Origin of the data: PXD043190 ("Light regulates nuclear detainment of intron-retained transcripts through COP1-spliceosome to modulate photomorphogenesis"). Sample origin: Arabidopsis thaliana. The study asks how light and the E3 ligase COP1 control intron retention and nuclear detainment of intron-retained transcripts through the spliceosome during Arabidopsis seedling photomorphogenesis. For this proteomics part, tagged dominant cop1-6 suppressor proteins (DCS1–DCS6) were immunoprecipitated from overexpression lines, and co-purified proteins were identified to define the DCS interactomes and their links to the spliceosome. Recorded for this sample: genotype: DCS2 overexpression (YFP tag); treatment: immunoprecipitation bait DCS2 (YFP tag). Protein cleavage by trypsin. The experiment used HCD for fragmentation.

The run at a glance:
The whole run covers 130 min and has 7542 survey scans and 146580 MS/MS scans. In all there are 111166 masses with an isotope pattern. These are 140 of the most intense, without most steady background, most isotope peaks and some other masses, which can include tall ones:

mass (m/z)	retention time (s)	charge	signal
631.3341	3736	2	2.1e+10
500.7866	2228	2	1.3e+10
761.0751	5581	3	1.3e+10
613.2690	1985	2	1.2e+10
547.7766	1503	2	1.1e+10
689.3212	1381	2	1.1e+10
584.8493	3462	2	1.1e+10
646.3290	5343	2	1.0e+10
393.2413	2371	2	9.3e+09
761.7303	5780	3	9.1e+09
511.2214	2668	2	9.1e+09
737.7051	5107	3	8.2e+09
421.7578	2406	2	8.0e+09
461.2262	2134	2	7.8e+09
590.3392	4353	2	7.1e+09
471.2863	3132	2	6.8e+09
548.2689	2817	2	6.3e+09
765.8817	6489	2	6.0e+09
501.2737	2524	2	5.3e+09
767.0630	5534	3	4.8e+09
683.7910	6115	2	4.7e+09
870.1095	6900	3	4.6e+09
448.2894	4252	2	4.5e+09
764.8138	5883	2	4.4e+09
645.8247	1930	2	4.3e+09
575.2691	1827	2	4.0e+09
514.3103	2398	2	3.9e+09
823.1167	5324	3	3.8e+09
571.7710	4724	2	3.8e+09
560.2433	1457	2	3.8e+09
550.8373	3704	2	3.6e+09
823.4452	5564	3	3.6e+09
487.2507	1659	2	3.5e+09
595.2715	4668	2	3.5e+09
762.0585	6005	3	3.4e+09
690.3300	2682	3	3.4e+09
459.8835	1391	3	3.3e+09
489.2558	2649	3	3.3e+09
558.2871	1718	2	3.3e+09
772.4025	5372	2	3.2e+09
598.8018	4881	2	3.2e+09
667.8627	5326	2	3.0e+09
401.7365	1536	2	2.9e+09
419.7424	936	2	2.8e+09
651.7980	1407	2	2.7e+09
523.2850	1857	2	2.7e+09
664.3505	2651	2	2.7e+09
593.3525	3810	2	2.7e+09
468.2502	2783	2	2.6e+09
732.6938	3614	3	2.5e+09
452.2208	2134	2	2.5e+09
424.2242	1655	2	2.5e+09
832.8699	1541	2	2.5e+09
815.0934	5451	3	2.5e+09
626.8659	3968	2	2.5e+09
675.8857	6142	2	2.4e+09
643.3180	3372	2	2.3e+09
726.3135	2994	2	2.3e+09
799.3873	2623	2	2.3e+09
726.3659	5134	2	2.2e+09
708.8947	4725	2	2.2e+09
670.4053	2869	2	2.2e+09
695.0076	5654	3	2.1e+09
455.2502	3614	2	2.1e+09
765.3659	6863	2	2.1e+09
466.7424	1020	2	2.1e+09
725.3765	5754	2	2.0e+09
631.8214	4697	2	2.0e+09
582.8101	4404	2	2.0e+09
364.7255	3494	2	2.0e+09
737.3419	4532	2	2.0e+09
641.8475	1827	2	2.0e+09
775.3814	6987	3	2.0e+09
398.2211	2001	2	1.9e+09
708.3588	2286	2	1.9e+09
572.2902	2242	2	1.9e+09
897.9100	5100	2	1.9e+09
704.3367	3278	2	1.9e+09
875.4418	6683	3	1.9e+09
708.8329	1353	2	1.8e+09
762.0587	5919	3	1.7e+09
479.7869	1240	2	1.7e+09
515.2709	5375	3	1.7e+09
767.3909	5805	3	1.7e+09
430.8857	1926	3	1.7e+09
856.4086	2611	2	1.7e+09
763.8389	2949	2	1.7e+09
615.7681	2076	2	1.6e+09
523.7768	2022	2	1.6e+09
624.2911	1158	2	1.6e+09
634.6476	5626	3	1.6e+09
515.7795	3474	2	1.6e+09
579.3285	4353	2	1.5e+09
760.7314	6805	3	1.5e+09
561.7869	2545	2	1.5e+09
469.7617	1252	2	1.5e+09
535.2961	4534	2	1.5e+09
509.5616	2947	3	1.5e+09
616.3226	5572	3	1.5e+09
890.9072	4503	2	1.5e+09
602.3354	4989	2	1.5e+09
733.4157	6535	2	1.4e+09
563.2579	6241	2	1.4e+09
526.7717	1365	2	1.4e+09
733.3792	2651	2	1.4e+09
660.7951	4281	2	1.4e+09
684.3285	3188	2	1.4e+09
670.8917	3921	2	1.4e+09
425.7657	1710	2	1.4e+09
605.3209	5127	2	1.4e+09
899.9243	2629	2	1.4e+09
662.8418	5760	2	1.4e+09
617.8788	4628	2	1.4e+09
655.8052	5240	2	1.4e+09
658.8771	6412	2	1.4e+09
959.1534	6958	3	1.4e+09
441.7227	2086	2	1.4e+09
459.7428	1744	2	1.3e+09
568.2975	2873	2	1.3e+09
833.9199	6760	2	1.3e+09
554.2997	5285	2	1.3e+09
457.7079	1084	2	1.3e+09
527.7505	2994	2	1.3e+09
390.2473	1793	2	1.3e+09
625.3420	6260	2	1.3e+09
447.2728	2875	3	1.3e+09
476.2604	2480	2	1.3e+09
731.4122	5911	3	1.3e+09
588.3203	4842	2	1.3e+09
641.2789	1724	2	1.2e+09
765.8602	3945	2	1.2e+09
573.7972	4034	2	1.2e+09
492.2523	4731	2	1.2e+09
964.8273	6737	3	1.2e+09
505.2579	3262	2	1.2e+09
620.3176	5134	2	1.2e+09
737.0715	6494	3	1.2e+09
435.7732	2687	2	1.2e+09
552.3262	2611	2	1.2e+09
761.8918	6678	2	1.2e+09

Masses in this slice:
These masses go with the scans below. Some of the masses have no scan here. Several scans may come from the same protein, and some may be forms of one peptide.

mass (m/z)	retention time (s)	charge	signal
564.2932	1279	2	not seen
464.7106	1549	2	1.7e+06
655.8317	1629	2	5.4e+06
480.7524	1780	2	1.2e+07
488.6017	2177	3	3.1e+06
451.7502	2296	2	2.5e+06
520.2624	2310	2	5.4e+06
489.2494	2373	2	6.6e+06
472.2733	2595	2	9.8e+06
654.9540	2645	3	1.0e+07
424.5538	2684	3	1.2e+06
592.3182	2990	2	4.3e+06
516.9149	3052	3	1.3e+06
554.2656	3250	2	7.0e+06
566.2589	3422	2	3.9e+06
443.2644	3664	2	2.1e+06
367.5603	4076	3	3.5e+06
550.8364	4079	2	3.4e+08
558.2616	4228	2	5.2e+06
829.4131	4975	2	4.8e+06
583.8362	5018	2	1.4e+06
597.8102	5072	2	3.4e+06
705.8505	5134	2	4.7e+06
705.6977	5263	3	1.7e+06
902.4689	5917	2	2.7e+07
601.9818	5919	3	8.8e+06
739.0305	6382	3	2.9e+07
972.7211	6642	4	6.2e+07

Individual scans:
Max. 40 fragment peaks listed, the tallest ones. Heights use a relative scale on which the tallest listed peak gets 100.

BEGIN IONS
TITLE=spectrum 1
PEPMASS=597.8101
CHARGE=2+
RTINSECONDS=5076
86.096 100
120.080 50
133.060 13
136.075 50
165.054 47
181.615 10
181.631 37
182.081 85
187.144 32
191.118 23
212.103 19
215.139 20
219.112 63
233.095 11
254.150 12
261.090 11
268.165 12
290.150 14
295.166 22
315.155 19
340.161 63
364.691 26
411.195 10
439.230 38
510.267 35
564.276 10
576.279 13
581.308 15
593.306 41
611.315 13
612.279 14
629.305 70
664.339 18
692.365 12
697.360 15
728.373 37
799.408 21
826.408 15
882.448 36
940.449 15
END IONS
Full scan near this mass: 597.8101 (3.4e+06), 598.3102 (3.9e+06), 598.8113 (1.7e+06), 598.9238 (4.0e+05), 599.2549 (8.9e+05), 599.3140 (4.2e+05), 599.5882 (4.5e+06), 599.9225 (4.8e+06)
Annotation:
182.081: y1 +Y
295.166: y2 +I
219.112: b2 +FA
290.150: b3 +A
629.305: b6 +PNQ
728.373: b7 +V
799.408: b8 +A
612.279: b6-17
882.448: b9-18
191.118: a2
187.144: int(TI-28)
212.103: int(PN)
215.139: int(TI)
340.161: int(PNQ)
439.230: int(PNQV)
510.267: int(PNQVA)
611.315: int(PNQVAT)
86.096: imm. L/I
120.080: imm. F
136.075: imm. Y
Match: FAAPNQVATIY (0.99)
Protein: Photosynthetic NDH subunit of lumenal location 1, chloroplastic (PNSL1, O80634)

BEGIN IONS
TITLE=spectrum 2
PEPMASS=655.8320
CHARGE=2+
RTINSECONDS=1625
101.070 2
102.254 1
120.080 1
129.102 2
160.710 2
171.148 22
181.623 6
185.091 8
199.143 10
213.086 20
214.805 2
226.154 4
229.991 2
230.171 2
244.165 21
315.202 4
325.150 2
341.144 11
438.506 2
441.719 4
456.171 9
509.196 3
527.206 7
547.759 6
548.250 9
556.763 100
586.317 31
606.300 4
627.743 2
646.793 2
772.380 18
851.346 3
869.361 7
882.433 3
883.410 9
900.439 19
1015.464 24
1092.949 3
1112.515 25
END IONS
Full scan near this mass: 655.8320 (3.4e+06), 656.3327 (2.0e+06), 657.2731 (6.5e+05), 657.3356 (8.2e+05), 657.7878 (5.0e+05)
Annotation:
244.165: y2 +PK
315.202: y3 +A
586.317: y6 +PSS
772.380: y8 +DA
900.439: y9 +Q
1015.464: y10 +D
1112.515: y11 +P
556.763: y11^2
606.300: y12^2 +V
199.143: b2 +VV
129.102: y1-18
226.154: y2-18
882.433: y9-18
883.410: y9-17
441.719: y9-18^2
547.759: y11-18^2
548.250: y11-17^2
171.148: a2
185.091: int(PS)
213.086: int(PD)
341.144: int(PDQ)
456.171: int(PDQD)
527.206: int(PDQDA)
101.070: imm. Q
Match: VVPDQDAPSSAPK (0.99)
Protein: Pyrophosphate--fructose 6-phosphate 1-phosphotransferase subunit beta 1 (PFP-BETA1, Q8W4M5)

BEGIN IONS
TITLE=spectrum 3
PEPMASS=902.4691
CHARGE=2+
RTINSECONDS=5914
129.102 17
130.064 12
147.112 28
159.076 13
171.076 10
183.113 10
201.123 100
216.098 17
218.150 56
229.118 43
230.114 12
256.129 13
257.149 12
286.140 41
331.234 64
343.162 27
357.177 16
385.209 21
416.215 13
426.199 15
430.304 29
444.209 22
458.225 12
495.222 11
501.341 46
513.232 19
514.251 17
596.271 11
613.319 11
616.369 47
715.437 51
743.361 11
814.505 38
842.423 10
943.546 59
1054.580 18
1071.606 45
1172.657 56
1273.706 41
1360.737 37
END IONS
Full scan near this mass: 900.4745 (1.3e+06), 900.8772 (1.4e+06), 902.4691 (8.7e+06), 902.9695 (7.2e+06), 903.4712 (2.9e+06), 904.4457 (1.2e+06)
Annotation:
147.112: y1 +K
218.150: y2 +A
331.234: y3 +I
430.304: y4 +V
501.341: y5 +A
616.369: y6 +D
715.437: y7 +V
814.505: y8 +V
943.546: y9 +E
1071.606: y10 +Q
1172.657: y11 +T
1273.706: y12 +T
1360.737: y13 +S
229.118: b2 +DL
286.140: b3 +G
343.162: b4 +G
444.209: b5 +T
129.102: y1-18
1054.580: y10-17
426.199: b5-18
513.232: b6-18
201.123: a2
416.215: a5
159.076: int(GT)
216.098: int(GGT)
230.114: int(TQ)
357.177: int(QEV)
385.209: int(VVDA)
458.225: int(TQEV)
Match: DLGGTSTTQEVVDAVIAK (0.99)
Protein: Isocitrate dehydrogenase [NAD] regulatory subunit 1, mitochondrial (IDH1, Q8LFC0)

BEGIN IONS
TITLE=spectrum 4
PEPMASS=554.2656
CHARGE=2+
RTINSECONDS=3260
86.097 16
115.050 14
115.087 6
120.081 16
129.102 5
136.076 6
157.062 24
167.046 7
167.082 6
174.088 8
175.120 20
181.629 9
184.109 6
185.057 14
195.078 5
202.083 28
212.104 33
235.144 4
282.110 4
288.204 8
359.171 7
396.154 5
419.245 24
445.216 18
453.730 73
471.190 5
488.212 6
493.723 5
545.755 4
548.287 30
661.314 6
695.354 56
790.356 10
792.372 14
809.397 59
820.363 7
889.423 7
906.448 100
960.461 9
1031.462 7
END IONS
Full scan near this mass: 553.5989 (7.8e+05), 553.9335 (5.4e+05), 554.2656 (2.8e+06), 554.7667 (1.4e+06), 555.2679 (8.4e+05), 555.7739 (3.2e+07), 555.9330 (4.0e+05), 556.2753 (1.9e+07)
Annotation:
175.120: y1 +R
288.204: y2 +I
419.245: y3 +M
548.287: y4 +E
695.354: y5 +F
809.397: y6 +N
906.448: y7 +P
453.730: y7^2
202.083: b2 +SN
792.372: y6-17
889.423: y7-17
445.216: y7-17^2
185.057: b2-17
282.110: b3-17
396.154: b4-17
174.088: a2
545.755: prec-17^2
184.109: int(NP-28)
212.104: int(NP)
359.171: int(PNF)
488.212: int(PNFE)
86.097: imm. L/I
120.081: imm. F
Match: SNPNFEMIR (0.99)
Protein: UDP-glucuronic acid decarboxylase 2 (UXS2, Q9LZI2)

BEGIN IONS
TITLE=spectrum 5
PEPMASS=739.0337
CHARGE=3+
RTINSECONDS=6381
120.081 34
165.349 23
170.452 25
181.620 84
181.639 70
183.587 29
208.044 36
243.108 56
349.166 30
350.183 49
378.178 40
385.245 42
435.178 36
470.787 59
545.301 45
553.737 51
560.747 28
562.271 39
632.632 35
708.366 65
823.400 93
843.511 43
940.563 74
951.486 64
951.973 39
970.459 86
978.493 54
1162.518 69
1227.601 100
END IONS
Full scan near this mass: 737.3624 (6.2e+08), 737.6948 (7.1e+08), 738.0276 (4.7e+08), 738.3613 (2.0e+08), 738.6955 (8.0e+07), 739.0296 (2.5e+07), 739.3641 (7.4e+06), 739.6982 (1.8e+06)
Annotation:
545.301: y4
708.366: y5 +Y
823.400: y6 +D
970.459: y7 +F
1227.601: y10 +SGL
951.486: y17^2
243.108: b3 +GGQ
562.271: y9-17^2
978.493: y18-17^2
120.081: imm. F
Match: GGQAPGGHNVISGLFDYLQER (0.90)
Protein: Pyrophosphate--fructose 6-phosphate 1-phosphotransferase subunit beta 1 (PFP-BETA1, Q8W4M5)

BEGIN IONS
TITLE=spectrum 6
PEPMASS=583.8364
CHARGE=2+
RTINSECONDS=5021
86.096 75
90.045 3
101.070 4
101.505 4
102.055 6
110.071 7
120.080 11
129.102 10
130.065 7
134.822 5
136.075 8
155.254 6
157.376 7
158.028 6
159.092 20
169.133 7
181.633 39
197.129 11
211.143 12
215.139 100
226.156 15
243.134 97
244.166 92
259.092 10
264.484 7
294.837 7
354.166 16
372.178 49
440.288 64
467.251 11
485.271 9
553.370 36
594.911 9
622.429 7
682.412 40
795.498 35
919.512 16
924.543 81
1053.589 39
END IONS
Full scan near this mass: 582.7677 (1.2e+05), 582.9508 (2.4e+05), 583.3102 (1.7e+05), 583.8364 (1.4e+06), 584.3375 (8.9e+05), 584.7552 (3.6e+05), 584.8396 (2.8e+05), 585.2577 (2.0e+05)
Annotation:
244.166: y2 +PK
440.288: y4 +PV
553.370: y5 +L
682.412: y6 +E
795.498: y7 +I
924.543: y8 +E
1053.589: y9 +E
243.134: b2 +IE
372.178: b3 +E
129.102: y1-18
226.156: y2-18
354.166: b3-18
467.251: b4-18
215.139: a2
169.133: int(PV-28)
197.129: int(PV)
211.143: int(LP)
259.092: int(EE)
86.096: imm. L/I
102.055: imm. E
Match: IEEIELPVPK (0.99)
Protein: Probable protein arginine N-methyltransferase 1.2 (PRMT12, O82210)

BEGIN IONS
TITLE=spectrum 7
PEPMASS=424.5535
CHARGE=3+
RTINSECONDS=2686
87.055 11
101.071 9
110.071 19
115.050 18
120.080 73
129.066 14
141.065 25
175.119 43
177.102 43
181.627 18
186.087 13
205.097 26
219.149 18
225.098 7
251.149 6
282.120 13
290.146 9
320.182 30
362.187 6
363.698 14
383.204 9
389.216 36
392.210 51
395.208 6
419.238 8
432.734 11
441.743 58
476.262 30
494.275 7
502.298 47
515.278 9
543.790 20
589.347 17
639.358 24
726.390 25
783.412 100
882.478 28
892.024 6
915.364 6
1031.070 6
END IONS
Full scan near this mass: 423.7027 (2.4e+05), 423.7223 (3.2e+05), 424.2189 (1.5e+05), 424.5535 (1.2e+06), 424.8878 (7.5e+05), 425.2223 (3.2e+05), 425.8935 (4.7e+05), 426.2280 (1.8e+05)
Annotation:
175.119: y1 +R
290.146: y2 +D
389.216: y3 +V
502.298: y4 +L
639.358: y5 +H
320.182: y5^2
726.390: y6 +S
363.698: y6^2
783.412: y7 +G
392.210: y7^2
882.478: y8 +V
441.743: y8^2
515.278: y9^2 +F
543.790: y10^2 +G
115.050: b2 +GG
186.087: b3 +A
383.204: y7-18^2
432.734: y8-18^2
225.098: b4-18
87.055: a2
101.071: int(GA-28)
129.066: int(GA)
177.102: int(GF-28)
205.097: int(GF)
251.149: int(HL)
282.120: int(GSH)
110.071: imm. H
120.080: imm. F
Match: GGAGFVGSHLVDR (0.99)
Protein: UDP-glucuronic acid decarboxylase 2 (UXS2, Q9LZI2) (or a close relative)

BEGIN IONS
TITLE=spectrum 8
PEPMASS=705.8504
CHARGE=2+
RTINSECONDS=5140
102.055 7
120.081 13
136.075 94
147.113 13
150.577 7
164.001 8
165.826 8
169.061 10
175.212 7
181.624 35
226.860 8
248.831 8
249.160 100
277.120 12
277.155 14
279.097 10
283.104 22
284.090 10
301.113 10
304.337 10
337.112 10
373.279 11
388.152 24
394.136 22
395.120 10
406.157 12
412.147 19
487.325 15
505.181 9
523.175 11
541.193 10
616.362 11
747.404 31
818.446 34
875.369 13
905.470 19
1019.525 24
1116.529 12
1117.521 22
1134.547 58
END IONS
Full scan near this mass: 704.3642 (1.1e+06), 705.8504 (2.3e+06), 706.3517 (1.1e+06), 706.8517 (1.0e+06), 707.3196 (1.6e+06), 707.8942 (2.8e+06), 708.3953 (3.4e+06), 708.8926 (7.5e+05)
Annotation:
147.113: y1 +K
373.279: y3 +LL
487.325: y4 +N
616.362: y5 +E
747.404: y6 +M
818.446: y7 +A
905.470: y8 +S
1019.525: y9 +N
1134.547: y10 +D
277.155: b2 +LY
1116.529: y10-18
1117.521: y10-17
249.160: a2
279.097: int(YD)
102.055: imm. E
136.075: imm. Y
Match: LYDNSAMENLLK (0.99)
Protein: N-acyl-aliphatic-L-amino acid amidohydrolase (F20D10.340, Q9SZM2)

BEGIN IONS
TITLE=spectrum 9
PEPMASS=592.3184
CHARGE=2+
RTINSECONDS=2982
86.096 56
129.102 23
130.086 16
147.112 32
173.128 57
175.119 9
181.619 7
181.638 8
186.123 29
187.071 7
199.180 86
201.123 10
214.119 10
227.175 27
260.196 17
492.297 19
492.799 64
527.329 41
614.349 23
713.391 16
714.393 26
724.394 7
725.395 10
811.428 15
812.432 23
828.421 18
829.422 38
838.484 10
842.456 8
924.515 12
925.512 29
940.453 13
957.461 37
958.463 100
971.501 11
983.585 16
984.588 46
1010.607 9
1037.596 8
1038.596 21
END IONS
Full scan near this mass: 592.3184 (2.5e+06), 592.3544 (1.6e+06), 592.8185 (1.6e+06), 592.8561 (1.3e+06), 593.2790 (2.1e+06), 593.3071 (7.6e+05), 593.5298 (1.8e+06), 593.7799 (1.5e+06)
Annotation:
175.119: y1 +R
527.329: y5
713.391: y7 +GE
828.421: y8 +D
957.461: y9 +E
227.175: b2 +LI
199.180: a2
86.096: imm. L/I
Match: LIEDGEPLAAR (0.99)
Protein: Protein VASCULAR ASSOCIATED DEATH 1, chloroplastic (VAD1, F4HVW5)
Looks chimeric with: SLPVREEILK, 2+, precursor 592.35. Ions: y1 147.112, b2 201.123, y2 260.196, b7 811.428, b8 924.515, y8 983.585, b9 1037.596

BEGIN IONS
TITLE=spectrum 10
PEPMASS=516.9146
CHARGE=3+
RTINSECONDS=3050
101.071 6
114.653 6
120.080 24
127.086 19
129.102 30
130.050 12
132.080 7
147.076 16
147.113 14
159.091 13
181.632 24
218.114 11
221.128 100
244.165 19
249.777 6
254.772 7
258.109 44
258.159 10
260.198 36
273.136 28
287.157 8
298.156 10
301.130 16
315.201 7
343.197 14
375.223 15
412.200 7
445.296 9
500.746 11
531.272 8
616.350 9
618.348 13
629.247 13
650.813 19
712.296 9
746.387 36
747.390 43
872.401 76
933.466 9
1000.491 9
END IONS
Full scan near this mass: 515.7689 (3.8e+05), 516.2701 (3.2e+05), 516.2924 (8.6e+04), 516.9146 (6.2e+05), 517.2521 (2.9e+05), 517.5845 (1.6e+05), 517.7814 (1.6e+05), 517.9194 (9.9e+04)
Annotation:
147.113: y1 +K
244.165: y2 +P
315.201: y3 +A
531.272: y5 +TD
872.401: y8 +PED
1000.491: y9 +K
500.746: y9^2
650.813: y11^2 +NW
129.102: y1-18
221.128: a2
120.080: imm. F
159.091: imm. W
Match: TFNWKPEDTDAPK (0.99)
Protein: Protein VASCULAR ASSOCIATED DEATH 1, chloroplastic (VAD1, F4HVW5)

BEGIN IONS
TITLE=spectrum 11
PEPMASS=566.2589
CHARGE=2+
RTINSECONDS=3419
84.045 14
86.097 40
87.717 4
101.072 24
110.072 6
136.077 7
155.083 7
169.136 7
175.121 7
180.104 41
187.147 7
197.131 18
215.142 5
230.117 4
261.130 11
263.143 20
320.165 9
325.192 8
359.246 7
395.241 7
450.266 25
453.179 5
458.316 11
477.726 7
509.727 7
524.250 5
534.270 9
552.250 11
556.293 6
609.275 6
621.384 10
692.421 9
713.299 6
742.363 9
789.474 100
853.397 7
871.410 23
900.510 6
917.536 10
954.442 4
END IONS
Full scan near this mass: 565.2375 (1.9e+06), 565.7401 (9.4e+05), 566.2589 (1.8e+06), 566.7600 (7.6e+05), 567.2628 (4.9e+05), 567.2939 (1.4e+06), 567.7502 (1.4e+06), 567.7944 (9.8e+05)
Annotation:
263.143: y2 +PF
320.165: y3 +G
556.293: y5 +HV
742.363: y7 +GE
871.410: y8 +E
509.727: y9^2 +M[Oxidation]
261.130: b2 +LM[Oxidation]
713.299: b6
853.397: y8-18
954.442: y9-64
477.726: y9-64^2
197.131: b2-64
534.270: prec-64^2
453.179: int(EGEH)
84.045: imm. E-18
86.097: imm. L/I
110.072: imm. H
Match: LM[Oxidation]EGEHVGPF (0.99)
Protein: UDP-glucuronic acid decarboxylase 2 (UXS2, Q9LZI2) (or a close relative)

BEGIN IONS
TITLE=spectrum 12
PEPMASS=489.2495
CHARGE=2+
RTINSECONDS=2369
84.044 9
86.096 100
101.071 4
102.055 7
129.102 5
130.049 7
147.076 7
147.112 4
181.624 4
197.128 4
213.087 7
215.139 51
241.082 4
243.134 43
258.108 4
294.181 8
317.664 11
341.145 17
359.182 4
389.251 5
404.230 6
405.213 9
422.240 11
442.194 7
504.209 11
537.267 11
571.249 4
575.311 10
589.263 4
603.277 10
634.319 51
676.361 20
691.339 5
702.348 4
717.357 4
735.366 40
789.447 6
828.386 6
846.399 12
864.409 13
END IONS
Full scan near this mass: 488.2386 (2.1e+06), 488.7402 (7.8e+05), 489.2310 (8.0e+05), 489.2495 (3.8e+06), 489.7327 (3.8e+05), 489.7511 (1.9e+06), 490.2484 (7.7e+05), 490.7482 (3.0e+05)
Annotation:
147.112: y1 +K
294.181: y2 +F
422.240: y3 +Q
537.267: y4 +D
634.319: y5 +P
317.664: y5^2
735.366: y6 +T
864.409: y7 +E
243.134: b2 +IE
129.102: y1-18
404.230: y3-18
405.213: y3-17
717.357: y6-18
359.182: y6-18^2
846.399: y7-18
215.139: a2
213.087: int(PD)
341.145: int(PDQ)
442.194: int(TPDQ)
84.044: imm. E-18
86.096: imm. L/I
101.071: imm. Q
102.055: imm. E
Match: IETPDQFK (0.99)
Protein: Pyrophosphate--fructose 6-phosphate 1-phosphotransferase subunit beta 1 (PFP-BETA1, Q8W4M5)
Looks chimeric with: STITADLTR, 2+, precursor 489.27. Ions: y3 389.251, y5 575.311, y6 676.361, y7 789.447

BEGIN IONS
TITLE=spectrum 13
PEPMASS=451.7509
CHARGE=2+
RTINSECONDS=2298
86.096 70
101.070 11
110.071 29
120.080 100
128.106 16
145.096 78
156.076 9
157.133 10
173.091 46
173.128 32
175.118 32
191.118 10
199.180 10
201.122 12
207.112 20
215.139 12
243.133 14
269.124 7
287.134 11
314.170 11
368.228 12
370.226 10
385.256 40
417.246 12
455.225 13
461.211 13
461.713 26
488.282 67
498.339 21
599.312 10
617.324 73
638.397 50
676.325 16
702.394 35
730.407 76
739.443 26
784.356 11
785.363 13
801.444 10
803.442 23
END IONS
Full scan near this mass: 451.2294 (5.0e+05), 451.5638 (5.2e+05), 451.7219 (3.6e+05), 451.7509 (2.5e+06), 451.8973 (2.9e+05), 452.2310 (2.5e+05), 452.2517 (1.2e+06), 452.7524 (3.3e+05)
Annotation:
175.118: y1 +R
417.246: y3 +IE
488.282: y4 +A
617.324: y5 +E
730.407: y6 +L
801.444: y7 +A
173.091: b2 +TA
287.134: y2-17
599.312: y5-18
145.096: a2
215.139: int(LE-28)
243.133: int(LE)
314.170: int(ALE)
86.096: imm. L/I
Match: TALEAIER (0.99)
Protein: Formiminotransferase cyclodeaminase-like protein (FTCD-L, Q9SKT4)

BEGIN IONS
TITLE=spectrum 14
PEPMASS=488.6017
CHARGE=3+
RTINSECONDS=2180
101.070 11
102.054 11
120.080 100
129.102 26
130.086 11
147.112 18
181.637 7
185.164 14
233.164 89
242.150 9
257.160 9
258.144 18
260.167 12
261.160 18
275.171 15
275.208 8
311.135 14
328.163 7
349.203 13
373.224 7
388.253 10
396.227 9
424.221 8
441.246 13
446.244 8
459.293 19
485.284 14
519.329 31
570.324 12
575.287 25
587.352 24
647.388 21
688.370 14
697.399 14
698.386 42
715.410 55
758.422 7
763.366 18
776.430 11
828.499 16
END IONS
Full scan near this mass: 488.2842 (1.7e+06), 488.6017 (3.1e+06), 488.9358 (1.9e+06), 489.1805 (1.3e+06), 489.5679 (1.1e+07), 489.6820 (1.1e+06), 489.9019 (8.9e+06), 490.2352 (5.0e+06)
Annotation:
147.112: y1 +K
275.208: y2 +K
519.329: y4 +PF
260.167: y4^2
647.388: y6 +GA
776.430: y7 +E
446.244: b4
575.287: b5 +E
688.370: b6 +L
129.102: y1-18
130.086: y1-17
758.422: y7-18
373.224: int(PFK)
102.054: imm. E
120.080: imm. F
Match: KAM[Oxidation]VELEGAPFKK (0.99)
Protein: Pyrophosphate--fructose 6-phosphate 1-phosphotransferase subunit beta 1 (PFP-BETA1, Q8W4M5) (or a close relative)

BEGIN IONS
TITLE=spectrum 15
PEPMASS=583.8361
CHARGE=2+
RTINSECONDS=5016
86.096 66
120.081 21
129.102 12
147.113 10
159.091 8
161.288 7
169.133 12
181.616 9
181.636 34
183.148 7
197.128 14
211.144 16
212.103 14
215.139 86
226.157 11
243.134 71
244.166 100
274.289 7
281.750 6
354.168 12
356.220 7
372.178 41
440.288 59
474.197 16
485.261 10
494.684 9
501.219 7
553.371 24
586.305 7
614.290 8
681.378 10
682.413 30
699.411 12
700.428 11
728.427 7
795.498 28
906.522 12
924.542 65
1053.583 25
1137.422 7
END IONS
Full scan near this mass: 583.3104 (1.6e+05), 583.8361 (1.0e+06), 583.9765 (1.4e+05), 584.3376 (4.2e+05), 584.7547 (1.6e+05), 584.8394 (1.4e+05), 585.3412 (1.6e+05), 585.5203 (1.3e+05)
Same precursor as scan 6 and at about the same time. The peaks in common include scan 6's b3, y2, y4, y5, y6, y7, y8 and y9.
Annotation:
147.113: y1 +K
244.166: y2 +P
440.288: y4 +PV
553.371: y5 +L
682.413: y6 +E
795.498: y7 +I
924.542: y8 +E
1053.583: y9 +E
243.134: b2 +IE
372.178: b3 +E
485.261: b4 +I
129.102: y1-18
226.157: y2-18
906.522: y8-18
354.168: b3-18
215.139: a2
169.133: int(PV-28)
183.148: int(LP-28)
197.128: int(PV)
211.144: int(LP)
356.220: int(IEL)
501.219: int(EEIE)
86.096: imm. L/I
Match: IEEIELPVPK (0.99)
Protein: Probable protein arginine N-methyltransferase 1.2 (PRMT12, O82210)

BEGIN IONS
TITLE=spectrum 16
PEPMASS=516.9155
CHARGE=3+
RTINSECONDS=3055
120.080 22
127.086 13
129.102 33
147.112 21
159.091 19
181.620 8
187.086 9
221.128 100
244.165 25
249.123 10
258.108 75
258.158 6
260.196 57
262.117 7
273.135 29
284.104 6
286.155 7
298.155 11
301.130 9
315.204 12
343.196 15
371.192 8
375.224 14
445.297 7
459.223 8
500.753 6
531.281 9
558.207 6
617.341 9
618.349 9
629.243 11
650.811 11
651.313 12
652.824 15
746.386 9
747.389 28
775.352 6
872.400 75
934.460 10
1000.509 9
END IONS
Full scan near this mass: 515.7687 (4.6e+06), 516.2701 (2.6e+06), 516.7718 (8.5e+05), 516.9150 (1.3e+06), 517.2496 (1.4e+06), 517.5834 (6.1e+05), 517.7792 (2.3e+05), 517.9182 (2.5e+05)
The same precursor as scan 10 and at about the same time. Shared peaks include that scan's y1, y2, y3, y5, y8, y9, y9^2 and y11^2.
Annotation:
147.112: y1 +K
244.165: y2 +P
315.204: y3 +A
531.281: y5 +TD
775.352: y7 +ED
872.400: y8 +P
1000.509: y9 +K
500.753: y9^2
650.811: y11^2 +NW
249.123: b2 +TF
129.102: y1-18
221.128: a2
262.117: int(FN)
273.135: int(NW-28)
301.130: int(NW)
558.207: int(PEDTD)
629.243: int(PEDTDA)
120.080: imm. F
159.091: imm. W
651.313: y11^2 13C
Match: TFNWKPEDTDAPK (0.99)
Protein: Protein VASCULAR ASSOCIATED DEATH 1, chloroplastic (VAD1, F4HVW5)

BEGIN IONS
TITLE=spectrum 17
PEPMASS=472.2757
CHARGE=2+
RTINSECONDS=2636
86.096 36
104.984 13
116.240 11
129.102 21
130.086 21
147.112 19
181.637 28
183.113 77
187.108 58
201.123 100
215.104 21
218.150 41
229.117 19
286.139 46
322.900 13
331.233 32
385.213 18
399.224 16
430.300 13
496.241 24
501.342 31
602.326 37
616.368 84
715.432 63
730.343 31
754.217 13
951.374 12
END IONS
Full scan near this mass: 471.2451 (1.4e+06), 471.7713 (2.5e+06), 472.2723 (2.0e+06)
Against scan 3, this peptide measures about 860.39 Da lighter. Recurring here: that scan's y1, y2, y3, y4, y5, y6 and y7.
Annotation:
147.112: y1 +K
218.150: y2 +A
331.233: y3 +I
430.300: y4 +V
501.342: y5 +A
616.368: y6 +D
715.432: y7 +V
229.117: b2 +EV
129.102: y1-18
130.086: y1-17
496.241: b5-18
201.123: a2
187.108: int(VD-28)
215.104: int(VD)
286.139: int(VDA)
399.224: int(DAVI)
86.096: imm. L/I
Match: EVVDAVIAK (0.99)
Protein: Isocitrate dehydrogenase [NAD] regulatory subunit 1, mitochondrial (IDH1, Q8LFC0)

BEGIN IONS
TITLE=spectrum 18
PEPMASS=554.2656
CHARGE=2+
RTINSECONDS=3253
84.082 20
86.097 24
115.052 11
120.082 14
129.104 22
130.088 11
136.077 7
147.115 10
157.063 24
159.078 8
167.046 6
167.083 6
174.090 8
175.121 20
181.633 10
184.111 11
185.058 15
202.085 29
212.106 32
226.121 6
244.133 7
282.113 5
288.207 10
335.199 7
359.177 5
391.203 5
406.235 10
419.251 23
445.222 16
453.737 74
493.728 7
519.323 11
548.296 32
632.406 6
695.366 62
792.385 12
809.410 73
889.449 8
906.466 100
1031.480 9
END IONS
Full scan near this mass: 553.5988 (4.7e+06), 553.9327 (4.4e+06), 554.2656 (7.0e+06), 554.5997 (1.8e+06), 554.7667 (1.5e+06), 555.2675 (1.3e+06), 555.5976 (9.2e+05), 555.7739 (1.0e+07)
Same precursor as scan 4 and at about the same time. The peaks in common include scan 4's y1, y2, y3, y4, y5, y6, y7 and y7^2.
Annotation:
175.121: y1 +R
288.207: y2 +I
419.251: y3 +M
548.296: y4 +E
695.366: y5 +F
809.410: y6 +N
906.466: y7 +P
453.737: y7^2
202.085: b2 +SN
792.385: y6-17
445.222: y7-17^2
185.058: b2-17
282.113: b3-17
174.090: a2
184.111: int(NP-28)
212.106: int(NP)
359.177: int(PNF)
86.097: imm. L/I
120.082: imm. F
Match: SNPNFEMIR (0.99)
Protein: UDP-glucuronic acid decarboxylase 2 (UXS2, Q9LZI2)

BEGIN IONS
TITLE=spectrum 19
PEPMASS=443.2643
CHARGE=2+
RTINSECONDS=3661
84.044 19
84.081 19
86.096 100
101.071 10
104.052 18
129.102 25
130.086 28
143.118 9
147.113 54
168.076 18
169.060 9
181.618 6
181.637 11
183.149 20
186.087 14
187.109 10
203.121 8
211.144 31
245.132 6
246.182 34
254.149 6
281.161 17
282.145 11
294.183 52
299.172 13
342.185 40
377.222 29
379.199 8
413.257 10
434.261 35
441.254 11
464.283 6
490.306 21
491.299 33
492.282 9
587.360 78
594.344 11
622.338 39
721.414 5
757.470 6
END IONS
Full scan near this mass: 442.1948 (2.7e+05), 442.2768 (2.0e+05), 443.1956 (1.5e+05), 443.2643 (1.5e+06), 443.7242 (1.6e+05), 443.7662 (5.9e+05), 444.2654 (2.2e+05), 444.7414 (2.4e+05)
Annotation:
147.113: y1 +K
246.182: y2 +V
377.222: y3 +M
490.306: y4 +L
587.360: y5 +P
294.183: y5^2
757.470: y7 +GL
186.087: b2 +QG
299.172: b3 +L
129.102: y1-18
130.086: y1-17
168.076: b2-18
169.060: b2-17
281.161: b3-18
282.145: b3-17
379.199: b4-17
491.299: b5-18
492.282: b5-17
622.338: b6-18
721.414: b7-18
101.071: a1
434.261: prec-18^2
183.149: int(LP-28)
211.144: int(LP)
245.132: int(LM)
342.185: int(PLM)
441.254: int(PLMV)
84.044: imm. Q-17
84.081: imm. K-17
86.096: imm. L/I
104.052: imm. M
Match: QGLPLMVK (0.99)
Protein: UDP-glucuronic acid decarboxylase 2 (UXS2, Q9LZI2) (or a close relative)

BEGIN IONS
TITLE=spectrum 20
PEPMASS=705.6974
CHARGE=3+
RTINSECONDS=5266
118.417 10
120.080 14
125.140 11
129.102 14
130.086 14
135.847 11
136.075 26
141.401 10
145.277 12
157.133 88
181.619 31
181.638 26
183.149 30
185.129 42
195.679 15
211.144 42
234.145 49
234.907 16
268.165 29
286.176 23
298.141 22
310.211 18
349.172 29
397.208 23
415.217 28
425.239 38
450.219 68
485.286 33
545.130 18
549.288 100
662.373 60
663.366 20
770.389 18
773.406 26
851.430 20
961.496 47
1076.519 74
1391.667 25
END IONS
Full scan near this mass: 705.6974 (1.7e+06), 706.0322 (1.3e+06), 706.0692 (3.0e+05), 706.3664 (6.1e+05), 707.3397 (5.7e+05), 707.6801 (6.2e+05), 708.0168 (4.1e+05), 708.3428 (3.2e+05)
Annotation:
234.145: y2 +SK
349.172: y3 +D
450.219: y4 +T
549.288: y5 +V
662.373: y6 +I
961.496: y9 +GNQ
1076.519: y10 +D
1391.667: y13 +DTV
185.129: b2 +AI
286.176: b3 +T
415.217: b4 +E
129.102: y1-18
130.086: y1-17
773.406: y7-17
268.165: b3-18
397.208: b4-18
157.133: a2
183.149: int(PL-28)
211.144: int(PL)
310.211: int(PLV)
425.239: int(PLVD)
Match: AITEPLVDTVDGNQIVTDSK (0.99)
Protein: Probable protein arginine N-methyltransferase 1.2 (PRMT12, O82210)

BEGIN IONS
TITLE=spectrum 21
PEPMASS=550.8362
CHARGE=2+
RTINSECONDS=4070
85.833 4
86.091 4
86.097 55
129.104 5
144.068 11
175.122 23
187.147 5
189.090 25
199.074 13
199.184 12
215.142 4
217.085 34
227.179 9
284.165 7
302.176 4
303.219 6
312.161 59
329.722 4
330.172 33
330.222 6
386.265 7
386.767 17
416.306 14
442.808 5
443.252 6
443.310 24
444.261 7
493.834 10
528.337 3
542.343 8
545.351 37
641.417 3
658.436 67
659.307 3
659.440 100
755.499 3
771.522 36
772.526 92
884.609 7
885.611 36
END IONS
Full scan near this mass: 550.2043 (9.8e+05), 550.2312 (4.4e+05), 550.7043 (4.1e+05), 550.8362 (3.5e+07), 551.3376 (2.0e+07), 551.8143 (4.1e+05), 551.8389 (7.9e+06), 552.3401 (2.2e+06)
Annotation:
175.122: y1 +R
545.351: y4 +IKE
658.436: y5 +I
329.722: y5^2
771.522: y6 +I
386.265: y6^2
884.609: y7 +L
442.808: y7^2
217.085: b2 +SE
330.172: b3 +L
199.074: b2-18
312.161: b3-18
189.090: a2
302.176: a3
199.184: int(LI-28)
227.179: int(LI)
86.097: imm. L/I
Match: SELIIIKER (0.98)
Protein: Kinesin-like protein KIN-7N (KIN7N, Q9S7P3)

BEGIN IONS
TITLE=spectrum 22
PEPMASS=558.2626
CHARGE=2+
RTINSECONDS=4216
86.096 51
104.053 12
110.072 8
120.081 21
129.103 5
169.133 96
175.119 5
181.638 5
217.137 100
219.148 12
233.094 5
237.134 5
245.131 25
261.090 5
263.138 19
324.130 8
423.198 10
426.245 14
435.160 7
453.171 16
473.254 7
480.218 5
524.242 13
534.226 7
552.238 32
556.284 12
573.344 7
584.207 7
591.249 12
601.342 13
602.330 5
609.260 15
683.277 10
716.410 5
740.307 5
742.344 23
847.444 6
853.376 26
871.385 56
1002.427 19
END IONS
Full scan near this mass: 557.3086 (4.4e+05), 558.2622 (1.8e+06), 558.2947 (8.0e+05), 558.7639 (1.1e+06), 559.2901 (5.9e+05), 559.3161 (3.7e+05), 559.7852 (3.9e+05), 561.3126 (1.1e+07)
Against scan 11, the neutral mass is about 15.99 Da lighter. The peaks in common include that scan's y2 and y5. Moved by the same mass: scan 11's b2 to 245.131.
Annotation:
263.138: y2 +PF
556.284: y5 +HVG
742.344: y7 +GE
871.385: y8 +E
1002.427: y9 +M
245.131: b2 +LM
853.376: b8
217.137: a2
233.094: int(ME-28)
237.134: int(HV)
261.090: int(ME)
324.130: int(GEH)
423.198: int(GEHV)
453.171: int(EGEH)
86.096: imm. L/I
104.053: imm. M
110.072: imm. H
120.081: imm. F
Match: LMEGEHVGPF (0.99)
Protein: UDP-glucuronic acid decarboxylase 2 (UXS2, Q9LZI2) (or a close relative)

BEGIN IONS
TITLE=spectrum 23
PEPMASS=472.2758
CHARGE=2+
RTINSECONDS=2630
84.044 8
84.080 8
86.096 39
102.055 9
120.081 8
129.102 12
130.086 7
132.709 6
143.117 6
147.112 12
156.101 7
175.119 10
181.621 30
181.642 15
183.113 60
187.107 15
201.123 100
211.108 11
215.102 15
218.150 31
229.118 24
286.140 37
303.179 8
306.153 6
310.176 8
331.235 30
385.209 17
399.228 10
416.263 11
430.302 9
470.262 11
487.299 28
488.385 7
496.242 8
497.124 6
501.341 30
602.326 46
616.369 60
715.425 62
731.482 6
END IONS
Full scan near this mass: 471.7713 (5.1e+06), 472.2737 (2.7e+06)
Same precursor as scan 17 and at about the same time. Shared peaks include scan 17's b2, y1, y2, y3, y4, y5, y6 and y7.
Annotation:
147.112: y1 +K
218.150: y2 +A
331.235: y3 +I
430.302: y4 +V
501.341: y5 +A
616.369: y6 +D
715.425: y7 +V
229.118: b2 +EV
129.102: y1-18
130.086: y1-17
211.108: b2-18
310.176: b3-18
496.242: b5-18
102.055: a1
201.123: a2
187.107: int(VD-28)
215.102: int(VD)
286.140: int(VDA)
385.209: int(VVDA)
84.044: imm. E-18
84.080: imm. K-17
86.096: imm. L/I
Match: EVVDAVIAK (0.99)
Protein: Isocitrate dehydrogenase [NAD] regulatory subunit 1, mitochondrial (IDH1, Q8LFC0)

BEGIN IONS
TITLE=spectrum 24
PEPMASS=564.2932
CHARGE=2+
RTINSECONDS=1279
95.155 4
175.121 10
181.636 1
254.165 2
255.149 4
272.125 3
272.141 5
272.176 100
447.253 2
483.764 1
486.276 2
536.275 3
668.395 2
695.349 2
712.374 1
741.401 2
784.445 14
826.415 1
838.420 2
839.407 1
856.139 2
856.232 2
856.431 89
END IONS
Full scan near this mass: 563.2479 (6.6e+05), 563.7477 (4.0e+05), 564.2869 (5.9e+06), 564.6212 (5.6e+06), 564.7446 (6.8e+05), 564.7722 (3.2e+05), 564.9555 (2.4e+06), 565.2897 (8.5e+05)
Annotation:
175.121: y1 +R
272.176: y2 +P
272.141: b2 +RD
741.401: b7
856.431: b8 +D
254.165: y2-18
255.149: y2-17
838.420: b8-18
839.407: b8-17
Match: RDAEGVLDPR (0.85)
Protein: non-specific serine/threonine protein kinase (At4g02630, O22764)

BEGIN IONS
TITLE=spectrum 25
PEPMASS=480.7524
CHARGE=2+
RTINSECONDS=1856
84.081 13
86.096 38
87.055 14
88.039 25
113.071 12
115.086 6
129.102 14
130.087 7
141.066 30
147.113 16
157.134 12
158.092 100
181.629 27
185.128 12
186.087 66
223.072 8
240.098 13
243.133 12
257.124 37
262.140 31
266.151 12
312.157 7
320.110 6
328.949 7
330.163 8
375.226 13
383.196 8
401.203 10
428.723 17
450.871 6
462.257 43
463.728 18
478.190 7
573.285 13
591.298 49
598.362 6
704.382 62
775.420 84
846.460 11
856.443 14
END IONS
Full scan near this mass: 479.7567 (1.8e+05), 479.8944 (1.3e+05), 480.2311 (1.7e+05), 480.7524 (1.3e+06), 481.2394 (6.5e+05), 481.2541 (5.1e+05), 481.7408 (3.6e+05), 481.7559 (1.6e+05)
Annotation: none
Match: no peptide assigned

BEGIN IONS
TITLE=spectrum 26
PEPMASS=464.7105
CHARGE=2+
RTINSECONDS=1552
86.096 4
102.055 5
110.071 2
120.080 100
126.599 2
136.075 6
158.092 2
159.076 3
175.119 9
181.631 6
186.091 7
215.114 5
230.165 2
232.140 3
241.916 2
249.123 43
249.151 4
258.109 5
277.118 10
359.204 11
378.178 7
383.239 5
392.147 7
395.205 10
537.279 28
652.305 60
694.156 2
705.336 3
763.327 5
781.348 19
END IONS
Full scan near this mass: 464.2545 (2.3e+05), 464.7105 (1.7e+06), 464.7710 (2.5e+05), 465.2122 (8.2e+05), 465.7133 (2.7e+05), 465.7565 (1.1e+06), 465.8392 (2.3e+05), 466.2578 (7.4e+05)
Annotation:
175.119: y1 +R
232.140: y2 +G
395.205: y3 +Y
537.279: y5 +AA
652.305: y6 +D
781.348: y7 +E
277.118: b2 +FE
392.147: b3 +D
158.092: y1-17
215.114: y2-17
378.178: y3-17
249.123: a2
258.109: int(DAA)
102.055: imm. E
120.080: imm. F
136.075: imm. Y
Match: FEDAAYGR (0.99)
Protein: Formiminotransferase cyclodeaminase-like protein (FTCD-L, Q9SKT4)

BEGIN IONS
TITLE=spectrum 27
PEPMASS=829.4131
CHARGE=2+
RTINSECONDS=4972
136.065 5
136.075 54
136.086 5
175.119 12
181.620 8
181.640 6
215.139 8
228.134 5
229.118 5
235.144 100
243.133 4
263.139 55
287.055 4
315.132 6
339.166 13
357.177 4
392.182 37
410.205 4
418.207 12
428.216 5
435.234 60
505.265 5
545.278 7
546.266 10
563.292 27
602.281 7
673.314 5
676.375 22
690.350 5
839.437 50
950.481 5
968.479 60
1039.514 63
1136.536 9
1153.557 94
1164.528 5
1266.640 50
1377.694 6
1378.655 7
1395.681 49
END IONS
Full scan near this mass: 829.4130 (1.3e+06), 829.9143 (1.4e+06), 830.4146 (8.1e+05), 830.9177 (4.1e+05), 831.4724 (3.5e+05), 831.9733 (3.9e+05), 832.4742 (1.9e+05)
Annotation:
175.119: y1 +R
435.234: y3 +PY
563.292: y4 +Q
676.375: y5 +I
839.437: y6 +Y
968.479: y7 +E
1039.514: y8 +A
1153.557: y9 +N
1266.640: y10 +L
1395.681: y11 +E
263.139: b2 +YV
392.182: b3 +E
505.265: b4 +L
690.350: b6 +NA
418.207: y3-17
545.278: y4-18
546.266: y4-17
950.481: y7-18
1136.536: y9-17
1377.694: y11-18
1378.655: y11-17
602.281: b5-17
673.314: b6-17
235.144: a2
215.139: int(EL-28)
228.134: int(LN)
229.118: int(VE)
243.133: int(EL)
339.166: int(ELN-18)
357.177: int(ELN)
428.216: int(ELNA)
136.075: imm. Y
Match: YVELNAEYIQPYR (0.99)
Protein: Pyrophosphate--fructose 6-phosphate 1-phosphotransferase subunit beta 1 (PFP-BETA1, Q8W4M5)

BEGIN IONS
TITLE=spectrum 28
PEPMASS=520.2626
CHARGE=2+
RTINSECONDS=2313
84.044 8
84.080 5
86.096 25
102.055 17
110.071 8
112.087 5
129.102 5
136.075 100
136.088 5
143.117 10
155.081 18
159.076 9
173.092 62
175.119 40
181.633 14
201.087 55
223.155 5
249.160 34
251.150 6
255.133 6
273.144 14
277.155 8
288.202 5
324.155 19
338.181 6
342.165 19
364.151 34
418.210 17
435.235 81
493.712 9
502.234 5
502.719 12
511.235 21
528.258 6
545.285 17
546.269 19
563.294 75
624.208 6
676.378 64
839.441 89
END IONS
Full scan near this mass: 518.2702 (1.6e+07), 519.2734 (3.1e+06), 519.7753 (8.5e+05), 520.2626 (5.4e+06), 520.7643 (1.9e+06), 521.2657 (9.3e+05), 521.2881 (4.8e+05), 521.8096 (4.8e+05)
Against scan 27, this peptide measures about 618.30 Da lighter. Recurring here: that scan's y1, y3, y4, y5 and y6.
Annotation:
175.119: y1 +R
338.181: y2 +Y
435.235: y3 +P
563.294: y4 +Q
676.378: y5 +I
839.441: y6 +Y
201.087: b2 +AE
364.151: b3 +Y
418.210: y3-17
545.285: y4-18
546.269: y4-17
173.092: a2
249.160: int(YI-28)
277.155: int(YI)
84.044: imm. E-18
86.096: imm. L/I
102.055: imm. E
112.087: imm. R-17
136.075: imm. Y
Match: AEYIQPYR (0.99)
Protein: Pyrophosphate--fructose 6-phosphate 1-phosphotransferase subunit beta 1 (PFP-BETA1, Q8W4M5)

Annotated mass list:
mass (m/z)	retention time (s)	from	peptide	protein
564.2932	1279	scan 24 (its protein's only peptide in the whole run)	RDAEGVLDPR	non-specific serine/threonine protein kinase (O22764) (rests on one peptide)
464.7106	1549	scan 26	FEDAAYGR	FTCD-L
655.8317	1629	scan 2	VVPDQDAPSSAPK	PFP-BETA1
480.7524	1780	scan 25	unassigned	-
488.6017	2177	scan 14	KAM[Oxidation]VELEGAPFKK	PFP-BETA1 (or a close relative)
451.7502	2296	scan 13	TALEAIER	FTCD-L
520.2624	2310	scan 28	AEYIQPYR	PFP-BETA1
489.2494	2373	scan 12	IETPDQFK	PFP-BETA1
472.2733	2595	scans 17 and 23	EVVDAVIAK	IDH1
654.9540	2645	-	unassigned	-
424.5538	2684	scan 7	GGAGFVGSHLVDR	UXS2 (or a close relative)
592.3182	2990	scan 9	LIEDGEPLAAR	VAD1
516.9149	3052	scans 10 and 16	TFNWKPEDTDAPK	VAD1
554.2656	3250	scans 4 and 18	SNPNFEMIR	UXS2
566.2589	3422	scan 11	LM[Oxidation]EGEHVGPF	UXS2 (or a close relative)
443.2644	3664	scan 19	QGLPLMVK	UXS2 (or a close relative)
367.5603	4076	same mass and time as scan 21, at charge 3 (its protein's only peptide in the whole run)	SELIIIKER	KIN7N (rests on one peptide)
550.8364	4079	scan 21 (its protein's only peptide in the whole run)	SELIIIKER	KIN7N (rests on one peptide)
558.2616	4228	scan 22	LMEGEHVGPF	UXS2 (or a close relative)
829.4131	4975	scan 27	YVELNAEYIQPYR	PFP-BETA1
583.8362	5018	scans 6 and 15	IEEIELPVPK	PRMT12
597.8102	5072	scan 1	FAAPNQVATIY	PNSL1
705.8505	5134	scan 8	LYDNSAMENLLK	F20D10.340
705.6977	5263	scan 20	AITEPLVDTVDGNQIVTDSK	PRMT12
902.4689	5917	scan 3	DLGGTSTTQEVVDAVIAK	IDH1
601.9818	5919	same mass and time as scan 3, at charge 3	DLGGTSTTQEVVDAVIAK	IDH1
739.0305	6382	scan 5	GGQAPGGHNVISGLFDYLQER	PFP-BETA1
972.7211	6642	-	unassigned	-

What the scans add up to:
- Scans 2, 5, 12, 14, 27 and 28: 6 peptides of Pyrophosphate--fructose 6-phosphate 1-phosphotransferase subunit beta 1 (PFP-BETA1, Q8W4M5). These scans cover residues 83-95, 104-124, 145-157, 172-179 and 513-525 of its 566 residues. 1 of the peptides could also come from a close relative.
- Scans 3, 17 and 23: 2 peptides of Isocitrate dehydrogenase [NAD] regulatory subunit 1, mitochondrial (IDH1, Q8LFC0). These scans cover residues 348-365 of its 367 residues.
- Scans 4, 7, 11, 18, 19 and 22: 4 peptides of UDP-glucuronic acid decarboxylase 2 (UXS2, Q9LZI2). These scans cover residues 125-137, 164-172, 342-351 and 412-419 of its 445 residues. 3 of the peptides could also come from a close relative.
- Scans 6, 15 and 20: 2 peptides of Probable protein arginine N-methyltransferase 1.2 (PRMT12, O82210). These scans cover residues 141-150 and 226-245 of its 366 residues.
- Scans 9, 10 and 16: 2 peptides of Protein VASCULAR ASSOCIATED DEATH 1, chloroplastic (VAD1, F4HVW5). These scans cover residues 256-268 and 453-463 of its 598 residues.
- Scans 13 and 26: 2 peptides of Formiminotransferase cyclodeaminase-like protein (FTCD-L, Q9SKT4). These scans cover residues 20-27 and 41-48 of its 297 residues.